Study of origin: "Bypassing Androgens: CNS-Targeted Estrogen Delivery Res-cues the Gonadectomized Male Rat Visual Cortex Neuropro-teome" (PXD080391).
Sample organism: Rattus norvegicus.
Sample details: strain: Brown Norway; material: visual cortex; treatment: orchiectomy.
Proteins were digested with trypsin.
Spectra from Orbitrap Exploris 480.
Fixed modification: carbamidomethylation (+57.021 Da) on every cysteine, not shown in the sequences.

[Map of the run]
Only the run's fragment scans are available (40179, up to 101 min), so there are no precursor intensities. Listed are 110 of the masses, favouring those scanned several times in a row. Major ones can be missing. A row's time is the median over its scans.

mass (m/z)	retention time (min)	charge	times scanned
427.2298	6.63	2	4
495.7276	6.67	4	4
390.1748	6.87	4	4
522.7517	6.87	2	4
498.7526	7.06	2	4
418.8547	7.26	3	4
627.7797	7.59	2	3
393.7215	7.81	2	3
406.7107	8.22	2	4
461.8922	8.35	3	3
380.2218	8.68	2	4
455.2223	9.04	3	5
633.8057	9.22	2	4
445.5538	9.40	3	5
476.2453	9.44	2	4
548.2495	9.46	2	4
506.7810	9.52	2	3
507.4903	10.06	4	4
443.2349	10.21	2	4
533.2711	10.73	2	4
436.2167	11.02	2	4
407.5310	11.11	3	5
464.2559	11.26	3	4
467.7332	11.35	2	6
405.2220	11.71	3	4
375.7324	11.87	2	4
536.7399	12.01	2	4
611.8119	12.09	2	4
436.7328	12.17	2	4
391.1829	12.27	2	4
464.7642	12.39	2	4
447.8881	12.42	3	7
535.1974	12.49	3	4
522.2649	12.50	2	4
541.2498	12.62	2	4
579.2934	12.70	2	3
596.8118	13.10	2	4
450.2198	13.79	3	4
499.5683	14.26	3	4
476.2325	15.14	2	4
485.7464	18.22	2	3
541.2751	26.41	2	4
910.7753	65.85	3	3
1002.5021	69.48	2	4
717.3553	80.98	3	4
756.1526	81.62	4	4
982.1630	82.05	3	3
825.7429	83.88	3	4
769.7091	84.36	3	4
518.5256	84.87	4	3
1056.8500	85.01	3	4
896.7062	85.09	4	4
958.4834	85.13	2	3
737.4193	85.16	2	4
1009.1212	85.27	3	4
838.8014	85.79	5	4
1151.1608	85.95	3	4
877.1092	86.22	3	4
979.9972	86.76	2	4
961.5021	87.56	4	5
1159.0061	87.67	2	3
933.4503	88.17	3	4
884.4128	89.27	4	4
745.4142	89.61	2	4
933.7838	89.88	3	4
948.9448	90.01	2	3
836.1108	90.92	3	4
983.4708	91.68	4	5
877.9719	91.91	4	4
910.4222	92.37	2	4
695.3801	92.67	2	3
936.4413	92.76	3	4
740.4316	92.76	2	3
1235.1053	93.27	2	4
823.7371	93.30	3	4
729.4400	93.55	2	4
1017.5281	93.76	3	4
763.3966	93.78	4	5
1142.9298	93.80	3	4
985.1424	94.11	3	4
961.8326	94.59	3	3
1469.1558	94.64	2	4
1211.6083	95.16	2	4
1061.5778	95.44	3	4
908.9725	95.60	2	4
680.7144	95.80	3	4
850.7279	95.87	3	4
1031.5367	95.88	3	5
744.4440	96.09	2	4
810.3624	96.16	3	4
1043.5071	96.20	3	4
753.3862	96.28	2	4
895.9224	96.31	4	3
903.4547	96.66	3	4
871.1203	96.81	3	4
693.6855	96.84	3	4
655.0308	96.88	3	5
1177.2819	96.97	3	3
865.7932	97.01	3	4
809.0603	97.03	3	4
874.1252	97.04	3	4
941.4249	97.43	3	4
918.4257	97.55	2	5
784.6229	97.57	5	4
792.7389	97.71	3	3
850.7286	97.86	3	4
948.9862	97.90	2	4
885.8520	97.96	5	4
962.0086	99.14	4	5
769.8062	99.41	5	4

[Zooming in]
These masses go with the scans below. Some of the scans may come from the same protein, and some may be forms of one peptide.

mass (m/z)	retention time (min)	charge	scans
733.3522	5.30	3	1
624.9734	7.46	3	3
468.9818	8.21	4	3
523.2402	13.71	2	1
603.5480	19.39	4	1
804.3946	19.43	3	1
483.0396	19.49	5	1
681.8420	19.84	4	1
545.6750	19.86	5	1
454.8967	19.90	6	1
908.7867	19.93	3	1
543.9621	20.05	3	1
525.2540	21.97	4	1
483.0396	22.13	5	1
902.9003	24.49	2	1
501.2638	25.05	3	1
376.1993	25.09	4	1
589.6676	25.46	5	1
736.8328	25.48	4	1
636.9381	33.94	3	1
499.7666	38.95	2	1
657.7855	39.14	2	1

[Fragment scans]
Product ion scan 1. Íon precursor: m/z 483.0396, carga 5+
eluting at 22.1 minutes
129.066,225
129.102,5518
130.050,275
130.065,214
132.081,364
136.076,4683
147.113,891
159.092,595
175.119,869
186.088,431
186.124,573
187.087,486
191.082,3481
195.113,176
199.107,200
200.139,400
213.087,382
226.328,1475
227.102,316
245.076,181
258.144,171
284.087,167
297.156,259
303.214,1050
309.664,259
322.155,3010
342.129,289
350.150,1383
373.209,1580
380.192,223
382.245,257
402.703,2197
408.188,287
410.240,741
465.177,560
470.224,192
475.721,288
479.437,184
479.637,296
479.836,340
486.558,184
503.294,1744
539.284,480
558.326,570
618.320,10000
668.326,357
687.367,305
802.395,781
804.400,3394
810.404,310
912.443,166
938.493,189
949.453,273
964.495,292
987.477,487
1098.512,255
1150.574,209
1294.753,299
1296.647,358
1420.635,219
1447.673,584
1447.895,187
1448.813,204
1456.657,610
Hits:
#1 QGKLEEAAKPDEQGQDEGKPEK - strong, 90%
From: Transcription elongation factor A like 3 (Tceal6, M0RBL8)
Fragment annotation:
147.113	y1
373.209	y3
558.326	y5
687.367	y6
802.395	y7
987.477	y9
1456.657	y13
186.088	b2
1296.647	b12
129.102	y1-H2O
258.144	y2-H2O
912.443	y8-H2O
1098.512	y10-NH3
297.156	b3-NH3
410.240	b4-NH3
539.284	b5-NH3
668.326	b6-NH3
810.404	b8-NH3
938.493	b9-NH3
1150.574	b11-NH3
479.437	prec-H2O^5
479.637	prec-NH3^5
804.400	prec^3
479.836	prec-NH3^5 13C

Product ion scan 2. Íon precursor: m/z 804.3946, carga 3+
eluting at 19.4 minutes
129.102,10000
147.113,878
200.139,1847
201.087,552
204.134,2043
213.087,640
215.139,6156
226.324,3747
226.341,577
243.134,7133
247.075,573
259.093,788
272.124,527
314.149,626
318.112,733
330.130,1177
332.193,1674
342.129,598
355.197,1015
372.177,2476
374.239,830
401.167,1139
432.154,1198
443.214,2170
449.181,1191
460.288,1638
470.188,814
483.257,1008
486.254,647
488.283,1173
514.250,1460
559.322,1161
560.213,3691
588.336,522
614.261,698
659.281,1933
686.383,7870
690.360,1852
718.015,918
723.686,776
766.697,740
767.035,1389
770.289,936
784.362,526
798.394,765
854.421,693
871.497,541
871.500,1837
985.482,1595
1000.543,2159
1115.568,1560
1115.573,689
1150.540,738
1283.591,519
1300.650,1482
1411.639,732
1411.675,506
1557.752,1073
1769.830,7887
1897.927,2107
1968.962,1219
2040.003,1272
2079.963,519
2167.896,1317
Hits:
#1 LEEAAKPDEQGQDEGKPEKQGK - very strong, 99%
From: Transcription elongation factor A like 3 (Tceal6, M0RBL8)
Fragment annotation:
147.113	y1
204.134	y2
332.193	y3
460.288	y4
686.383	y6
871.500	y8
1000.543	y9
1115.568	y10
1300.650	y12
1557.752	y14
1769.830	y16
1897.927	y17
1968.962	y18
2040.003	y19
723.686	y20^3
766.697	y21^3
243.134	b2
372.177	b3
443.214	b4
514.250	b5
854.421	b8
1411.639	b13
129.102	y1-H2O
1411.675	y13-NH3
1150.540	b11-H2O
215.139	a2
486.254	a5
798.394	prec-H2O^3
200.139	int. AK
201.087	int. EA
213.087	int. PD
259.093	int. EE
272.124	int. EAA
330.130	int. EEA
342.129	int. PDE
355.197	int. KPE
401.167	int. EEAA
470.188	int. PDEQ
483.257	int. PEKQ
767.035	y21^3 13C

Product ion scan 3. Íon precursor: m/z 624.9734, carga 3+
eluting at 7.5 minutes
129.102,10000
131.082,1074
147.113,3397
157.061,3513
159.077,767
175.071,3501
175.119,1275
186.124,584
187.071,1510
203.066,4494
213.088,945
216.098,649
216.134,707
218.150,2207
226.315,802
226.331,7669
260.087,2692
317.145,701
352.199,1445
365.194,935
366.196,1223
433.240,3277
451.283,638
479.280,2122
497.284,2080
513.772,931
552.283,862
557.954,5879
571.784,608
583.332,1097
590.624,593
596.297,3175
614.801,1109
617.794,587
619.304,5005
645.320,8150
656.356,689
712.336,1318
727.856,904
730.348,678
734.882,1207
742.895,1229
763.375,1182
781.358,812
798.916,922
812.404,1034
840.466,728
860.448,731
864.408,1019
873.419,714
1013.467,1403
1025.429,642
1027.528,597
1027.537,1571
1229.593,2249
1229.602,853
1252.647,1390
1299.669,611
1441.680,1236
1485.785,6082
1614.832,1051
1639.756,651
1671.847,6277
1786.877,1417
Hits:
#1 SDGEGKRPGESKPDSQAK - very strong, 99%
From: a variant or close relative of Transcription elongation factor A like 3 (Tceal6, M0RBL8)
Fragment annotation:
147.113	y1
218.150	y2
433.240	y4
645.320	y6
860.448	y8
1299.669	y12
742.895	y14^2
203.066	b2
260.087	b3
730.348	b7
1013.467	b10
614.801	b12^2
129.102	y1-H2O
712.336	b7-H2O
175.071	a2
619.304	prec-NH3^3

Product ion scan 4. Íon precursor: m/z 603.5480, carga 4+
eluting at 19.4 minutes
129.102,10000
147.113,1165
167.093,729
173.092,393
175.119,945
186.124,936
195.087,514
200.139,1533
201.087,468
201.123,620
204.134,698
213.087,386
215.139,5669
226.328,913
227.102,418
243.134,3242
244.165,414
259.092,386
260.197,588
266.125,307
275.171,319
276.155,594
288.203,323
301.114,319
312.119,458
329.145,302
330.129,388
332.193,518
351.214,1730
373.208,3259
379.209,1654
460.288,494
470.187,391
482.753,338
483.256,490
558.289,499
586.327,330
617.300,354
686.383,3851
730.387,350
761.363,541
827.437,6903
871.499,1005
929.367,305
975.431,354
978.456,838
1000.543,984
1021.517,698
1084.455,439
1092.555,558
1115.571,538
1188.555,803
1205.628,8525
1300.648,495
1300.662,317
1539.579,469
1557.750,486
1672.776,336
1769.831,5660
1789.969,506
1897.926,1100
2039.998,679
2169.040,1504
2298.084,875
The same neutral mass as scan 2, at another charge and at about the same time. The peaks in common include that scan's y8, y9, y10, y12, y14, y16, y17 and y19.
Hits:
#1 LEEAAKPDEQGQDEGKPEKQGK - very strong, 99%
From: Transcription elongation factor A like 3 (Tceal6, M0RBL8)
Fragment annotation:
147.113	y1
204.134	y2
332.193	y3
460.288	y4
686.383	y6
871.499	y8
1000.543	y9
1115.571	y10
558.289	y10^2
1300.648	y12
1557.750	y14
1672.776	y15
1769.831	y16
1897.926	y17
2039.998	y19
2169.040	y20
2298.084	y21
243.134	b2
129.102	y1-H2O
186.124	y2-H2O
215.139	a2
301.114	int. GQD
312.119	int. EEA-H2O
330.129	int. EEA
470.187	int. PDEQ
483.256	int. PEKQ
Likely also present: IAGHPLAQNER (2+, m/z 603.32): y1 175.119, b4 379.209, y5 617.300, y6 730.387, y7 827.437, y9 1021.517, y10 1092.555

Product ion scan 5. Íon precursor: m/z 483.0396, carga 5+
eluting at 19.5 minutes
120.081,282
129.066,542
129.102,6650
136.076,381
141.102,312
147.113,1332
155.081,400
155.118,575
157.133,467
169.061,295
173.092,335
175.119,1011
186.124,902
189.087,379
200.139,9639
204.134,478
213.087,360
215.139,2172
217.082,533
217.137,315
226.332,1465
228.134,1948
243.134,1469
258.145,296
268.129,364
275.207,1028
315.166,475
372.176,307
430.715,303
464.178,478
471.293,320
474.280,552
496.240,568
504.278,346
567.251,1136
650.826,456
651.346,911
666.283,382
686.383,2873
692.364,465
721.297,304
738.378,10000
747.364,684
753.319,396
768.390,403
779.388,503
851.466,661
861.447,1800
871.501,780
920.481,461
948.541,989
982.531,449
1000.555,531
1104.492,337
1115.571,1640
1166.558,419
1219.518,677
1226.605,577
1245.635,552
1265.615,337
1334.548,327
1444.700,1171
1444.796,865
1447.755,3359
The same neutral mass as scan 2, in a different charge state and at about the same time. The peaks in common include that scan's b2, b3, y1, y2, y6, y8 and y10.
Hits:
#1 LEEAAKPDEQGQDEGKPEKQGK - strong, 90%
From: Transcription elongation factor A like 3 (Tceal6, M0RBL8)
Fragment annotation:
147.113	y1
204.134	y2
686.383	y6
871.501	y8
1115.571	y10
650.826	y12^2
243.134	b2
372.176	b3
129.102	y1-H2O
186.124	y2-H2O
315.166	y3-NH3
982.531	y9-H2O
1226.605	y11-NH3
496.240	b5-H2O
215.139	a2

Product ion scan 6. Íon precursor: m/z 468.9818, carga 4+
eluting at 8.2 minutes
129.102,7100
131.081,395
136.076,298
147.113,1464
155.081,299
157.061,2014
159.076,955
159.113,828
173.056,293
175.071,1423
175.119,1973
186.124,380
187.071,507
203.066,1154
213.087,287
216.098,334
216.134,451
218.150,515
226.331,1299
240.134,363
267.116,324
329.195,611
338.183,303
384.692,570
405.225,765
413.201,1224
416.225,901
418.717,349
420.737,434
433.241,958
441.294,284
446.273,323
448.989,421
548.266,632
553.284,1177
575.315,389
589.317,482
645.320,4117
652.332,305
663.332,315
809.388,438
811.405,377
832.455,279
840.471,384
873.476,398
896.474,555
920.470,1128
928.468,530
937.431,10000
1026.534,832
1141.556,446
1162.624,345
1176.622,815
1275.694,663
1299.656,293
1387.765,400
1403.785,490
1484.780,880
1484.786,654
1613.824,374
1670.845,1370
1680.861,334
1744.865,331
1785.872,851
The same neutral mass as scan 3, in a different charge state. Recurring here: that scan's b2, y1, y2, y4, y6 and y12.
Hits:
#1 SDGEGKRPGESKPDSQAK - very strong, 99%
From: a variant or close relative of Transcription elongation factor A like 3 (Tceal6, M0RBL8)
Fragment annotation:
147.113	y1
218.150	y2
433.241	y4
548.266	y5
645.320	y6
1299.656	y12
1484.780	y14
1613.824	y15
1670.845	y16
1785.872	y17
203.066	b2
663.332	b13^2
129.102	y1-H2O
809.388	b8-H2O
175.071	a2

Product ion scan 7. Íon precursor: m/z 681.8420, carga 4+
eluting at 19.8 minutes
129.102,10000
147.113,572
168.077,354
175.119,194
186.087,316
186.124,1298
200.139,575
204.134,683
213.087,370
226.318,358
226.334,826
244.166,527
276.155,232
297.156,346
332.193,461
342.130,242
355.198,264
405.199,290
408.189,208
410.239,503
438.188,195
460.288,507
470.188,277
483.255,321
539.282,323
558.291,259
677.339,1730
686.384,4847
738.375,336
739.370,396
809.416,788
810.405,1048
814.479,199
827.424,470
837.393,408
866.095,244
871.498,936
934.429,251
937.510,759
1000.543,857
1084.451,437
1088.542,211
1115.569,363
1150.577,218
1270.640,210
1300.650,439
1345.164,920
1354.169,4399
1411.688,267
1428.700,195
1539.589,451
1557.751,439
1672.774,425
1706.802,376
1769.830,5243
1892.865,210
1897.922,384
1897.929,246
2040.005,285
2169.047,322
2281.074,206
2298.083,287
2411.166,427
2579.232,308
Relative to scan 4, the neutral mass is about 313.18 Da heavier. The peaks in common include scan 4's y12, y14, y15, y16, y17, y19, y20 and y21.
Hits:
#1 QGKLEEAAKPDEQGQDEGKPEKQGK - very strong, 99%
From: Transcription elongation factor A like 3 (Tceal6, M0RBL8)
Fragment annotation:
147.113	y1
204.134	y2
332.193	y3
460.288	y4
686.384	y6
814.479	y7
871.498	y8
1000.543	y9
1115.569	y10
558.291	y10^2
1300.650	y12
1428.700	y13
1557.751	y14
1672.774	y15
1769.830	y16
1897.922	y17
2040.005	y19
2169.047	y20
2298.083	y21
2411.166	y22
866.095	y24^3
186.087	b2
827.424	b8
129.102	y1-H2O
186.124	y2-H2O
1411.688	y13-NH3
2281.074	y21-NH3
168.077	b2-H2O
297.156	b3-NH3
410.239	b4-NH3
539.282	b5-NH3
738.375	b7-H2O
739.370	b7-NH3
809.416	b8-H2O
810.405	b8-NH3
937.510	b9-H2O
1150.577	b11-NH3
1706.802	b16-H2O
1892.865	b18-H2O
677.339	prec-H2O^4
200.139	int. AK
213.087	int. PD
342.130	int. PDE
355.198	int. KPE
470.188	int. PDEQ
483.255	int. PEKQ

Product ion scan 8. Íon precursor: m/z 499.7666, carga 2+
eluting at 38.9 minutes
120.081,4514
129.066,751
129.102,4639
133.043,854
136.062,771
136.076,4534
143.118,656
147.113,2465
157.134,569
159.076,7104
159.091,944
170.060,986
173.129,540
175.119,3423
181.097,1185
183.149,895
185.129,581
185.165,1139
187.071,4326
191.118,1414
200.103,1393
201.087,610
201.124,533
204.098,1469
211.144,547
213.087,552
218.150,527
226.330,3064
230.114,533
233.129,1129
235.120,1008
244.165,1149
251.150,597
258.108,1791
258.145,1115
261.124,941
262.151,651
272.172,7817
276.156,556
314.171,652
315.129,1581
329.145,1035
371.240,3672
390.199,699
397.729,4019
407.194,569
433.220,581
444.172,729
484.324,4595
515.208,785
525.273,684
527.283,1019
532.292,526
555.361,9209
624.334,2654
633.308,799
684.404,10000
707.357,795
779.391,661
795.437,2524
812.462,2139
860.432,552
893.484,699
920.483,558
Hits:
#1 DAQEALVPR - very strong, 99%
From: Transcription elongation factor A like 3 (Tceal6, M0RBL8)
Fragment annotation:
175.119	y1
272.172	y2
371.240	y3
484.324	y4
555.361	y5
684.404	y6
812.462	y7
187.071	b2
315.129	b3
444.172	b4
515.208	b5
795.437	y7-NH3
397.729	y7-H2O^2
159.076	a2
157.134	int. AL-CO
185.129	int. AL
200.103	int. AQ
201.087	int. EA
230.114	int. QE-CO
258.108	int. QE
314.171	int. EAL
329.145	int. AQE

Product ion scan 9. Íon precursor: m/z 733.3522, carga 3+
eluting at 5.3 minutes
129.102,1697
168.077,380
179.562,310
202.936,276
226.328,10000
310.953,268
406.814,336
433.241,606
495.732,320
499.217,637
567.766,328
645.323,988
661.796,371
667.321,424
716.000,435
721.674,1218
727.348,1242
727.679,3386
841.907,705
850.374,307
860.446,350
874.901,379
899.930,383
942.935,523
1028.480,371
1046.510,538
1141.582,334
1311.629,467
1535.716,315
Hits:
#1 QGKSDGEGKHQGESKPDSQAK - strong, 90%
From: Transcription elongation factor A like 3 (Tceal6, M0RBL8)
Fragment annotation:
433.241	y4
645.323	y6
860.446	y8
1046.510	y10
1311.629	y12
841.907	y16^2
942.935	y18^2
129.102	y1-H2O
168.077	b2-H2O
499.217	b5-NH3
567.766	b11-H2O^2
1535.716	b15-H2O
874.901	b17-NH3^2
727.348	prec-H2O^3
727.679	prec-NH3^3

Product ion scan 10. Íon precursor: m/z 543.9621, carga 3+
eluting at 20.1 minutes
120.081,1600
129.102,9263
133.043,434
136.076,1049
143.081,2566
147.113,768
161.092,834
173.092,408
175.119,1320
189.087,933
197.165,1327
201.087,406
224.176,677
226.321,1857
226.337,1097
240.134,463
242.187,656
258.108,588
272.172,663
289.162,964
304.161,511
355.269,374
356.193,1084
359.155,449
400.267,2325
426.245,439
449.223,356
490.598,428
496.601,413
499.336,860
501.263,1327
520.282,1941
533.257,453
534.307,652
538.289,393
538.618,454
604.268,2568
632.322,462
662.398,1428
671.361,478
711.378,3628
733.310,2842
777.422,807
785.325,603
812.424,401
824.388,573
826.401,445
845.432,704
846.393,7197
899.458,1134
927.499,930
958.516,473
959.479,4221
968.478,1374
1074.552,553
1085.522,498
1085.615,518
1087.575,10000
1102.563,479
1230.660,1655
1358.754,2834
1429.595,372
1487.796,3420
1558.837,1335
Hits:
#1 AAEKRPAEDYVPRK - very strong, 99%
From: Transcription elongation factor A like 3 (Tceal6, M0RBL8)
Fragment annotation:
147.113	y1
400.267	y3
499.336	y4
662.398	y5
777.422	y6
1074.552	y9
1230.660	y10
1358.754	y11
1487.796	y12
496.601	y12^3
1558.837	y13
520.282	y13^3
143.081	b2
968.478	b9
129.102	y1-H2O
671.361	y11-NH3^2
538.289	prec-NH3^3
136.076	imm Y
538.618	prec-NH3^3 13C
Likely also present: KLLEGEENR (2+, m/z 544.29): y1 175.119, b2 242.187, y2 289.162, b3 355.269, y5 604.268, y6 733.310, y7 846.393, y8 959.479

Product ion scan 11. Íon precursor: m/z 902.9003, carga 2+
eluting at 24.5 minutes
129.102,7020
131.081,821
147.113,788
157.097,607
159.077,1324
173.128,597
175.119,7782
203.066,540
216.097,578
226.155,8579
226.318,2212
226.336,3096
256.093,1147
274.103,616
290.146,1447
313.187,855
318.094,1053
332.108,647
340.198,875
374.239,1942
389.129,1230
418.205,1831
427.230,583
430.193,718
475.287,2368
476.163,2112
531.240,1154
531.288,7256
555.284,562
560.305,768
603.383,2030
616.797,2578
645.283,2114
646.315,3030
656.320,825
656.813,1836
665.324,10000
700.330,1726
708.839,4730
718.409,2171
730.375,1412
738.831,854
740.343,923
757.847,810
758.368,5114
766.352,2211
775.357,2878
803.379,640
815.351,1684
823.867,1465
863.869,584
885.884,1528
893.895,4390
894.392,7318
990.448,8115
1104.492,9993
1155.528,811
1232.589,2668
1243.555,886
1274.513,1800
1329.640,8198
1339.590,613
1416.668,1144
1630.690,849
Hits:
#1 GTDDSPKNSQEDLQDR - very strong, 99%
From: Transcription elongation factor A like 3 (Tceal6, M0RBL8)
Fragment annotation:
175.119	y1
290.146	y2
418.205	y3
531.288	y4
646.315	y5
775.357	y6
990.448	y8
1104.492	y9
1232.589	y10
616.797	y10^2
1329.640	y11
665.324	y11^2
1416.668	y12
708.839	y12^2
766.352	y13^2
823.867	y14^2
159.077	b2
274.103	b3
389.129	b4
476.163	b5
815.351	b8
1274.513	b12
1630.690	b15
656.320	y11-H2O^2
656.813	y11-NH3^2
700.330	y12-NH3^2
757.847	y13-NH3^2
256.093	b3-H2O
131.081	a2
893.895	prec-H2O^2
894.392	prec-NH3^2
203.066	int. DS
216.097	int. SQ
226.155	int. PK
313.187	int. SPK
318.094	int. DDS
332.108	int. TDD
340.198	int. PKN
427.230	int. SPKN
555.284	int. PKNSQ

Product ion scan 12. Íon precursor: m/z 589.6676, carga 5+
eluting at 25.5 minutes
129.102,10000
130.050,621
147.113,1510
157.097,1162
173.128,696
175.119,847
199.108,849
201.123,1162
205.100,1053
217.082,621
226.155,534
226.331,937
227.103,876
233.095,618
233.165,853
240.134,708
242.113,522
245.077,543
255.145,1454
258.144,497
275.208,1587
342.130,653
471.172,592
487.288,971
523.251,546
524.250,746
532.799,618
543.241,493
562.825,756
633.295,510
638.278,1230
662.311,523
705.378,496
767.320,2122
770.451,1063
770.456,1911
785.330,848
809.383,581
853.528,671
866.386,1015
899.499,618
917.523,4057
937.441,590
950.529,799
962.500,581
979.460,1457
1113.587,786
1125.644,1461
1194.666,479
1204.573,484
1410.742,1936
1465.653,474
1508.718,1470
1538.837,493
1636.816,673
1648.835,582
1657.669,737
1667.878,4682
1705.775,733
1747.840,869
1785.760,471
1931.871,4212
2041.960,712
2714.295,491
Hits:
#1 EGKPEDEVEPEDEEKSDEEEKPDKK - strong, 90%
From: Transcription elongation factor A like 3 (Tceal6, M0RBL8)
Fragment annotation:
147.113	y1
275.208	y2
487.288	y4
1204.573	y10
1705.775	y14
1931.871	y16
785.330	b7
129.102	y1-H2O
523.251	b5-H2O
638.278	b6-H2O
767.320	b7-H2O
866.386	b8-H2O
342.130	int. PED
471.172	int. PEDE

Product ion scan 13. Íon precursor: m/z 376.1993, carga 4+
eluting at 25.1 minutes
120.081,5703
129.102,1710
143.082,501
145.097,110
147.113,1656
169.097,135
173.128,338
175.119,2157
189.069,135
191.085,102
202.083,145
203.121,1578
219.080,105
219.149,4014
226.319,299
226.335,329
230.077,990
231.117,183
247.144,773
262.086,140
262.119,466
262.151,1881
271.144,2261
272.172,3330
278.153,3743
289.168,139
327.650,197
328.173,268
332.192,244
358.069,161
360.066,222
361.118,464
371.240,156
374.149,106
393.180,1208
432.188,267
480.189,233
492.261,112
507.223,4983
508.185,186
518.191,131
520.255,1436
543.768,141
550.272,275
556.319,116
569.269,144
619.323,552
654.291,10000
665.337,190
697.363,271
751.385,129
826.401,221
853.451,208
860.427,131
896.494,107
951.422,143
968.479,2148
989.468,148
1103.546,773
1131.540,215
Compared with scan 10, this peptide measures about 128.10 Da lighter. Recurring here: that scan's b2 and b9. Moved by the same mass: that scan's y3 to 272.172 (y2 here), y4 to 371.240 (y3 here).
Hits:
#1 AAEKRPAEDYVPR - strong, 90%
From: Transcription elongation factor A like 3 (Tceal6, M0RBL8)
Fragment annotation:
175.119	y1
272.172	y2
371.240	y3
143.082	b2
556.319	b5
853.451	b8
968.479	b9
1131.540	b10
1103.546	a10

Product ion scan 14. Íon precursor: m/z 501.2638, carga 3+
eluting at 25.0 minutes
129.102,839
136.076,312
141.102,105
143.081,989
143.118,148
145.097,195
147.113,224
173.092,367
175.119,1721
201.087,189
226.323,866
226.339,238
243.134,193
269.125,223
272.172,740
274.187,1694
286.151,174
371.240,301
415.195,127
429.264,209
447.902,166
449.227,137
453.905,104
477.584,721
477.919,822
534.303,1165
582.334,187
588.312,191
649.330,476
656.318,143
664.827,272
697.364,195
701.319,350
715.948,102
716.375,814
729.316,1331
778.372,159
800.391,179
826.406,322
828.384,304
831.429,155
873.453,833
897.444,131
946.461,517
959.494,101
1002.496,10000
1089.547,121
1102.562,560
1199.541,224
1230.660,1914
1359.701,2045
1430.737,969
Same neutral mass as scan 13, in a different charge state and at about the same time. The peaks in common include scan 13's b2, y1, y2 and y3.
Hits:
#1 AAEKRPAEDYVPR - very strong, 99%
From: Transcription elongation factor A like 3 (Tceal6, M0RBL8)
Fragment annotation:
175.119	y1
272.172	y2
371.240	y3
534.303	y4
649.330	y5
778.372	y6
946.461	y8
1102.562	y9
1230.660	y10
1359.701	y11
453.905	y11^3
1430.737	y12
477.584	y12^3
143.081	b2
136.076	imm Y
477.919	y12^3 13C

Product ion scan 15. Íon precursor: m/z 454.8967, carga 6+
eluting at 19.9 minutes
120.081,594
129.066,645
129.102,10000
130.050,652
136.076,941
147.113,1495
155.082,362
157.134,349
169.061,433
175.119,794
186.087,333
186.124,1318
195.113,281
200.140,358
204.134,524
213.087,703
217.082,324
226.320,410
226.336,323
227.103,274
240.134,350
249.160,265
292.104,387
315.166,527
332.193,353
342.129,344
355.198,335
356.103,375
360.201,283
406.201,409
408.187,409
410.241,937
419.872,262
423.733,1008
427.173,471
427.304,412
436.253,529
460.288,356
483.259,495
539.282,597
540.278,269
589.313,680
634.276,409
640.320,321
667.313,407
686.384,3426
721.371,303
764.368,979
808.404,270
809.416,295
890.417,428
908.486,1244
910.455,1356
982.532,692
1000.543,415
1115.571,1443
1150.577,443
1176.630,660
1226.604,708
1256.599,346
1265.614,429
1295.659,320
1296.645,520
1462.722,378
Same neutral mass as scan 7, at another charge and at about the same time. Shared peaks include that scan's b2, y1, y2, y3, y4, y6, y9 and y10.
Hits:
#1 QGKLEEAAKPDEQGQDEGKPEKQGK - strong, 90%
From: Transcription elongation factor A like 3 (Tceal6, M0RBL8)
Fragment annotation:
147.113	y1
204.134	y2
332.193	y3
460.288	y4
686.384	y6
436.253	y8^2
1000.543	y9
1115.571	y10
186.087	b2
1296.645	b12
129.102	y1-H2O
186.124	y2-H2O
315.166	y3-NH3
982.532	y9-H2O
1226.604	y11-NH3
169.061	b2-NH3
410.241	b4-NH3
539.282	b5-NH3
809.416	b8-H2O
1150.577	b11-NH3
342.129	int. PDE
355.198	int. KPE
483.259	int. PEKQ
540.278	int. PEKQG

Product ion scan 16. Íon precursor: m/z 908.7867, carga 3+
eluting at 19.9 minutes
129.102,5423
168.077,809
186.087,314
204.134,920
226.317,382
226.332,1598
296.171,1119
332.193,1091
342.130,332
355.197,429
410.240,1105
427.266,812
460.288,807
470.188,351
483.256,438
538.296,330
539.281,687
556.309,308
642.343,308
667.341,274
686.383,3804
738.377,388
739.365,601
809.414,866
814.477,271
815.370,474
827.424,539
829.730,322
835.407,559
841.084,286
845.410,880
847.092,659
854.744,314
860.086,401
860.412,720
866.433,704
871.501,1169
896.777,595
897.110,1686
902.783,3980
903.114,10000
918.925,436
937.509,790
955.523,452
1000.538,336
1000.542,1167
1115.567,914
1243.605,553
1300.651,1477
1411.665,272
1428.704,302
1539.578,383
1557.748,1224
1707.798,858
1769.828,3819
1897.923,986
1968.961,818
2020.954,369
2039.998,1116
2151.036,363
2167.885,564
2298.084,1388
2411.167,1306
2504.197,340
The same neutral mass as scan 7, at another charge and at about the same time. Shared peaks include scan 7's y12, y13, y14, y16, y17, y19, y21 and y22.
Hits:
#1 QGKLEEAAKPDEQGQDEGKPEKQGK - very strong, 99%
From: Transcription elongation factor A like 3 (Tceal6, M0RBL8)
Fragment annotation:
204.134	y2
332.193	y3
460.288	y4
686.383	y6
814.477	y7
871.501	y8
1000.542	y9
1115.567	y10
1300.651	y12
1428.704	y13
1557.748	y14
1769.828	y16
1897.923	y17
1968.961	y18
2039.998	y19
2298.084	y21
2411.167	y22
847.092	y23^3
186.087	b2
427.266	b4
556.309	b5
827.424	b8
955.523	b9
129.102	y1-H2O
2151.036	y20-H2O
168.077	b2-H2O
296.171	b3-H2O
410.240	b4-NH3
538.296	b5-H2O
539.281	b5-NH3
667.341	b6-H2O
738.377	b7-H2O
739.365	b7-NH3
809.414	b8-H2O
937.509	b9-H2O
2020.954	b19-H2O
2504.197	b23-NH3
902.783	prec-H2O^3
903.114	prec-NH3^3
342.130	int. PDE
355.197	int. KPE
470.188	int. PDEQ
483.256	int. PEKQ

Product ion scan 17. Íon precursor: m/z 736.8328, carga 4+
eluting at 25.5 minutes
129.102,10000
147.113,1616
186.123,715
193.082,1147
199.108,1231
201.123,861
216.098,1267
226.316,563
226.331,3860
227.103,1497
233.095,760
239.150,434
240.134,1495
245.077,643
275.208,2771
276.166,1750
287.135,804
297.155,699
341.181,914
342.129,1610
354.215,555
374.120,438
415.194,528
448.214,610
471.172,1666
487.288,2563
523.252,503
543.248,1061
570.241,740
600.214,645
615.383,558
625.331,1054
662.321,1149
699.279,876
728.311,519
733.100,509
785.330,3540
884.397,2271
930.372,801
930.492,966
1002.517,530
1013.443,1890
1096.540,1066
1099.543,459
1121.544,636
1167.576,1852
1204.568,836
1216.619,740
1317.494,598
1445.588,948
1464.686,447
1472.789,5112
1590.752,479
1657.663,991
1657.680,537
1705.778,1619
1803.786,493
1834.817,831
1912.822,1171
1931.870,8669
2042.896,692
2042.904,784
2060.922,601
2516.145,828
The same neutral mass as scan 12, at another charge and at about the same time. The peaks in common include that scan's b7, y1, y2, y4, y10, y14 and y16.
Hits:
#1 EGKPEDEVEPEDEEKSDEEEKPDKK - very strong, 99%
From: Transcription elongation factor A like 3 (Tceal6, M0RBL8)
Fragment annotation:
147.113	y1
275.208	y2
487.288	y4
615.383	y5
1002.517	y8
1204.568	y10
1590.752	y13
1705.778	y14
1834.817	y15
1931.870	y16
2060.922	y17
785.330	b7
884.397	b8
1013.443	b9
129.102	y1-H2O
2042.904	y17-H2O
297.155	b3-H2O
523.252	b5-H2O
341.181	int. KPD
342.129	int. PED
374.120	int. EDE
471.172	int. PEDE
570.241	int. PEDEV
600.214	int. PEDEE
699.279	int. PEDEVE
728.311	int. PEDEEK
Likely also present: SQAQQPQKEAALSS (2+, m/z 736.87): y2 193.082, b2 216.098, b3 287.135, b4 415.194, b5 543.248, y9 930.492, b10 1096.540, b11 1167.576

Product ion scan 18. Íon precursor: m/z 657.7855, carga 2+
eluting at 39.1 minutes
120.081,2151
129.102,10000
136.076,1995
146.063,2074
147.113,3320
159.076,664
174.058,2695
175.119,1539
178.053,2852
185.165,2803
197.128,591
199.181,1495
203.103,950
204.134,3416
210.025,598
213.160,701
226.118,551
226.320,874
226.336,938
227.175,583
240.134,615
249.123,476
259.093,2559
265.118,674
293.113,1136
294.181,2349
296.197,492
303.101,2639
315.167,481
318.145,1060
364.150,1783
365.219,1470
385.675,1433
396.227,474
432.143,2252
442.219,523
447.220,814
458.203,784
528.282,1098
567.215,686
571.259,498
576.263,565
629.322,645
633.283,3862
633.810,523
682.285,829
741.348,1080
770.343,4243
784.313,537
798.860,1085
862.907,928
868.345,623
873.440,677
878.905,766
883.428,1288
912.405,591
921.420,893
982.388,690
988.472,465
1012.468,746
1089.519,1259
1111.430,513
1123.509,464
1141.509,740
Hits:
#1 (+42.01)-MEELHGENEGK - very strong, 99%
From: Transcription elongation factor A like 3 (Tceal6, M0RBL8)
Fragment annotation:
147.113	y1
204.134	y2
447.220	y4
576.263	y5
633.283	y6
770.343	y7
385.675	y7^2
883.428	y8
442.219	y8^2
1012.468	y9
1141.509	y10
571.259	y10^2
174.058	b1
303.101	b2
432.143	b3
682.285	b5
868.345	b7
982.388	b8
1111.430	b9
129.102	y1-H2O
315.167	y3-H2O
1123.509	y10-H2O
146.063	a1

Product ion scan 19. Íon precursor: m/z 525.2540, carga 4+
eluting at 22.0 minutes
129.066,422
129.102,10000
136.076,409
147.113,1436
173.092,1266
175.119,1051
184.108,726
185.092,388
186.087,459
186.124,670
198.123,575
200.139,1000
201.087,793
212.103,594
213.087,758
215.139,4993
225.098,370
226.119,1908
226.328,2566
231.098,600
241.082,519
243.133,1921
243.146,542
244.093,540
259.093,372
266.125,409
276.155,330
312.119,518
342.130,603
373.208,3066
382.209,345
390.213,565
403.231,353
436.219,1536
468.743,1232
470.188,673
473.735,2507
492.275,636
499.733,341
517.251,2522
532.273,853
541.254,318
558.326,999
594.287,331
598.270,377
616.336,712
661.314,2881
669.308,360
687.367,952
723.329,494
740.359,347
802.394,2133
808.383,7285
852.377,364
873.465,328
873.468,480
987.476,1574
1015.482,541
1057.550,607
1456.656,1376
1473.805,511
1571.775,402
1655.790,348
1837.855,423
Relative to scan 1, this peptide measures about 313.17 Da lighter. Recurring here: scan 1's y1, y3, y5, y6, y7, y9 and y13.
Hits:
#1 LEEAAKPDEQGQDEGKPEK - very strong, 99%
From: Transcription elongation factor A like 3 (Tceal6, M0RBL8)
Fragment annotation:
147.113	y1
276.155	y2
373.208	y3
558.326	y5
687.367	y6
802.394	y7
987.476	y9
1456.656	y13
1655.790	y15
243.133	b2
129.102	y1-H2O
1837.855	y17-H2O
215.139	a2
342.130	int. PDE
470.188	int. PDEQ
Likely also present: NKFEEVER (2+, m/z 525.76): y1 175.119, b2 243.146, b3 390.213, y3 403.231, y4 532.273, y5 661.314, y6 808.383

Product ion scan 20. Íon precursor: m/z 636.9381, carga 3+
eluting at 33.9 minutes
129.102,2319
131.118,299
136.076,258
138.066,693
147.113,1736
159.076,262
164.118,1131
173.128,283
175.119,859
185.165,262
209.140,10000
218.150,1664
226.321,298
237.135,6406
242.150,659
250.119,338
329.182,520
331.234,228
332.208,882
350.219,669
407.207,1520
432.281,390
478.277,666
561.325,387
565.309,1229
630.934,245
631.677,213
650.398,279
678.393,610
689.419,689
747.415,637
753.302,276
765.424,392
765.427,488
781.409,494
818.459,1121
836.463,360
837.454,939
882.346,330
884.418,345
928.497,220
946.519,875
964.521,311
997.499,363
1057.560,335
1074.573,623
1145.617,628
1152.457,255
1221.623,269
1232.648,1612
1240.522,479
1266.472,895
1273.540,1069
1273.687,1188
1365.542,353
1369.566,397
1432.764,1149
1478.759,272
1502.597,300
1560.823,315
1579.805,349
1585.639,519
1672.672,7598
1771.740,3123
Hits:
#1 HVSSEEAMRECADMTR - very strong, 99%
From: Transcription elongation factor A like 3 (Tceal6, M0RBL8)
Fragment annotation:
175.119	y1
407.207	y3
753.302	y6
882.346	y7
1240.522	y10
1369.566	y11
1585.639	y13
1672.672	y14
1771.740	y15
237.135	b2
1502.597	b13
1152.457	y9-NH3
209.140	a2
630.934	prec-H2O^3
Likely also present: HVIQSISAQQEKETIAK (3+, m/z 637.35): y1 147.113, y2 218.150, y3 331.234, b3 350.219, y4 432.281, b4 478.277, y5 561.325, b5 565.309, b6 678.393, y6 689.419, b7 765.424, y7 818.459, b8 836.463, y8 946.519, b9 964.521, y9 1074.573, y10 1145.617, b11 1221.623, y11 1232.648, y13 1432.764, b13 1478.759, y14 1560.823, b14 1579.805

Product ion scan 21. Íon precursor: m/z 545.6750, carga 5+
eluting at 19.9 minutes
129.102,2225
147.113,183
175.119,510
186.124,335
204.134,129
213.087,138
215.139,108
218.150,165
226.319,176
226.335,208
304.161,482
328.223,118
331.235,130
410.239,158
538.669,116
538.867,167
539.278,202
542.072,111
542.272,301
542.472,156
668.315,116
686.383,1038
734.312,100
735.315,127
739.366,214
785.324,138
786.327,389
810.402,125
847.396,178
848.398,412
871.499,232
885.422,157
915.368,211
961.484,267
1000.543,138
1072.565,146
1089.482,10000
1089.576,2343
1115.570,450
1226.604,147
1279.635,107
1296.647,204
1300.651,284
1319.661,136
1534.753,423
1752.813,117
Same neutral mass as scan 7, in a different charge state and at about the same time. Recurring here: that scan's y1, y2, y6, y8, y9, y10 and y12.
Hits:
#1 QGKLEEAAKPDEQGQDEGKPEKQGK - strong, 90%
From: Transcription elongation factor A like 3 (Tceal6, M0RBL8)
Fragment annotation:
147.113	y1
204.134	y2
686.383	y6
871.499	y8
1000.543	y9
1115.570	y10
1300.651	y12
885.422	y16^2
1296.647	b12
129.102	y1-H2O
186.124	y2-H2O
1226.604	y11-NH3
1752.813	y16-NH3
410.239	b4-NH3
539.278	b5-NH3
739.366	b7-NH3
810.402	b8-NH3
542.072	prec-H2O^5
542.272	prec-NH3^5
542.472	prec-NH3^5 13C

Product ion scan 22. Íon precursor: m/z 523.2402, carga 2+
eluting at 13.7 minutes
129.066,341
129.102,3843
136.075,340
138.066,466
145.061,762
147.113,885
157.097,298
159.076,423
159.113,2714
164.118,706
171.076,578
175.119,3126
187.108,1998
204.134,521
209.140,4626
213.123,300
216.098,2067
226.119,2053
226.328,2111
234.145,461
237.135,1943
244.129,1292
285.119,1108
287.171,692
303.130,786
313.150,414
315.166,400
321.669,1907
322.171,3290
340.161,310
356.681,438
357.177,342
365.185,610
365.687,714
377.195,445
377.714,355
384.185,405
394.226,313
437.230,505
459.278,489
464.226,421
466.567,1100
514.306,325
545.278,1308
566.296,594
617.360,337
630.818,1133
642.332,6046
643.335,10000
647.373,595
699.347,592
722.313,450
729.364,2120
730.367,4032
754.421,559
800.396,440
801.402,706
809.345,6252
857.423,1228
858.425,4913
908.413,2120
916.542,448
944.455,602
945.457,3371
Relative to scan 20, this peptide measures about 863.33 Da lighter. The peaks in common include that scan's b2 and y1. Shifted by that mass: scan 20's y10 to 377.195 (y3 here), y13 to 722.313 (y6 here), y14 to 809.345 (y7 here), y15 to 908.413 (y8 here).
Hits:
#1 HVSSEEAMR - very strong, 99%
From: Transcription elongation factor A like 3 (Tceal6, M0RBL8)
Fragment annotation:
175.119	y1
377.195	y3
722.313	y6
809.345	y7
908.413	y8
237.135	b2
209.140	a2
Likely also present: VSGASPGGQQR (2+, m/z 522.26): b2 187.108, b3 244.129, b4 315.166, y5 545.278, y6 642.332, y7 729.364, y8 800.396, y9 857.423, y10 944.455

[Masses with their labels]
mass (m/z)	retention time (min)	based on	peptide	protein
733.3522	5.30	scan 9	QGKSDGEGKHQGESKPDSQAK	Tceal6
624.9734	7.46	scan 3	SDGEGKRPGESKPDSQAK	a variant or close relative of Tceal6
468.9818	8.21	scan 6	SDGEGKRPGESKPDSQAK	a variant or close relative of Tceal6
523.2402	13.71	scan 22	HVSSEEAMR	Tceal6
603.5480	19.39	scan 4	LEEAAKPDEQGQDEGKPEKQGK	Tceal6
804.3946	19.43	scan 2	LEEAAKPDEQGQDEGKPEKQGK	Tceal6
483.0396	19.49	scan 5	LEEAAKPDEQGQDEGKPEKQGK	Tceal6
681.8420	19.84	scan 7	QGKLEEAAKPDEQGQDEGKPEKQGK	Tceal6
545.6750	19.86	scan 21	QGKLEEAAKPDEQGQDEGKPEKQGK	Tceal6
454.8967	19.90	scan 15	QGKLEEAAKPDEQGQDEGKPEKQGK	Tceal6
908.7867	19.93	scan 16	QGKLEEAAKPDEQGQDEGKPEKQGK	Tceal6
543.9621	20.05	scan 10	AAEKRPAEDYVPRK	Tceal6
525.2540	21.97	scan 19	LEEAAKPDEQGQDEGKPEK	Tceal6
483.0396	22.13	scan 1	QGKLEEAAKPDEQGQDEGKPEK	Tceal6
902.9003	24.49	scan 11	GTDDSPKNSQEDLQDR	Tceal6
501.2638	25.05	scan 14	AAEKRPAEDYVPR	Tceal6
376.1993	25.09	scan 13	AAEKRPAEDYVPR	Tceal6
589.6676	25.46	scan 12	EGKPEDEVEPEDEEKSDEEEKPDKK	Tceal6
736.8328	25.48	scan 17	EGKPEDEVEPEDEEKSDEEEKPDKK	Tceal6
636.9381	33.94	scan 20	HVSSEEAMRECADMTR	Tceal6
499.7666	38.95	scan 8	DAQEALVPR	Tceal6
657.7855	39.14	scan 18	(+42.01)-MEELHGENEGK	Tceal6

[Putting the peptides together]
- Scans 1, 2, 3, 4, 5, 6, 7, 8, 9, 10, 11, 12, 13, 14, 15, 16, 17, 18, 19, 20, 21 and 22: 14 peptides of Transcription elongation factor A like 3 (Tceal6, M0RBL8) or of its close relatives.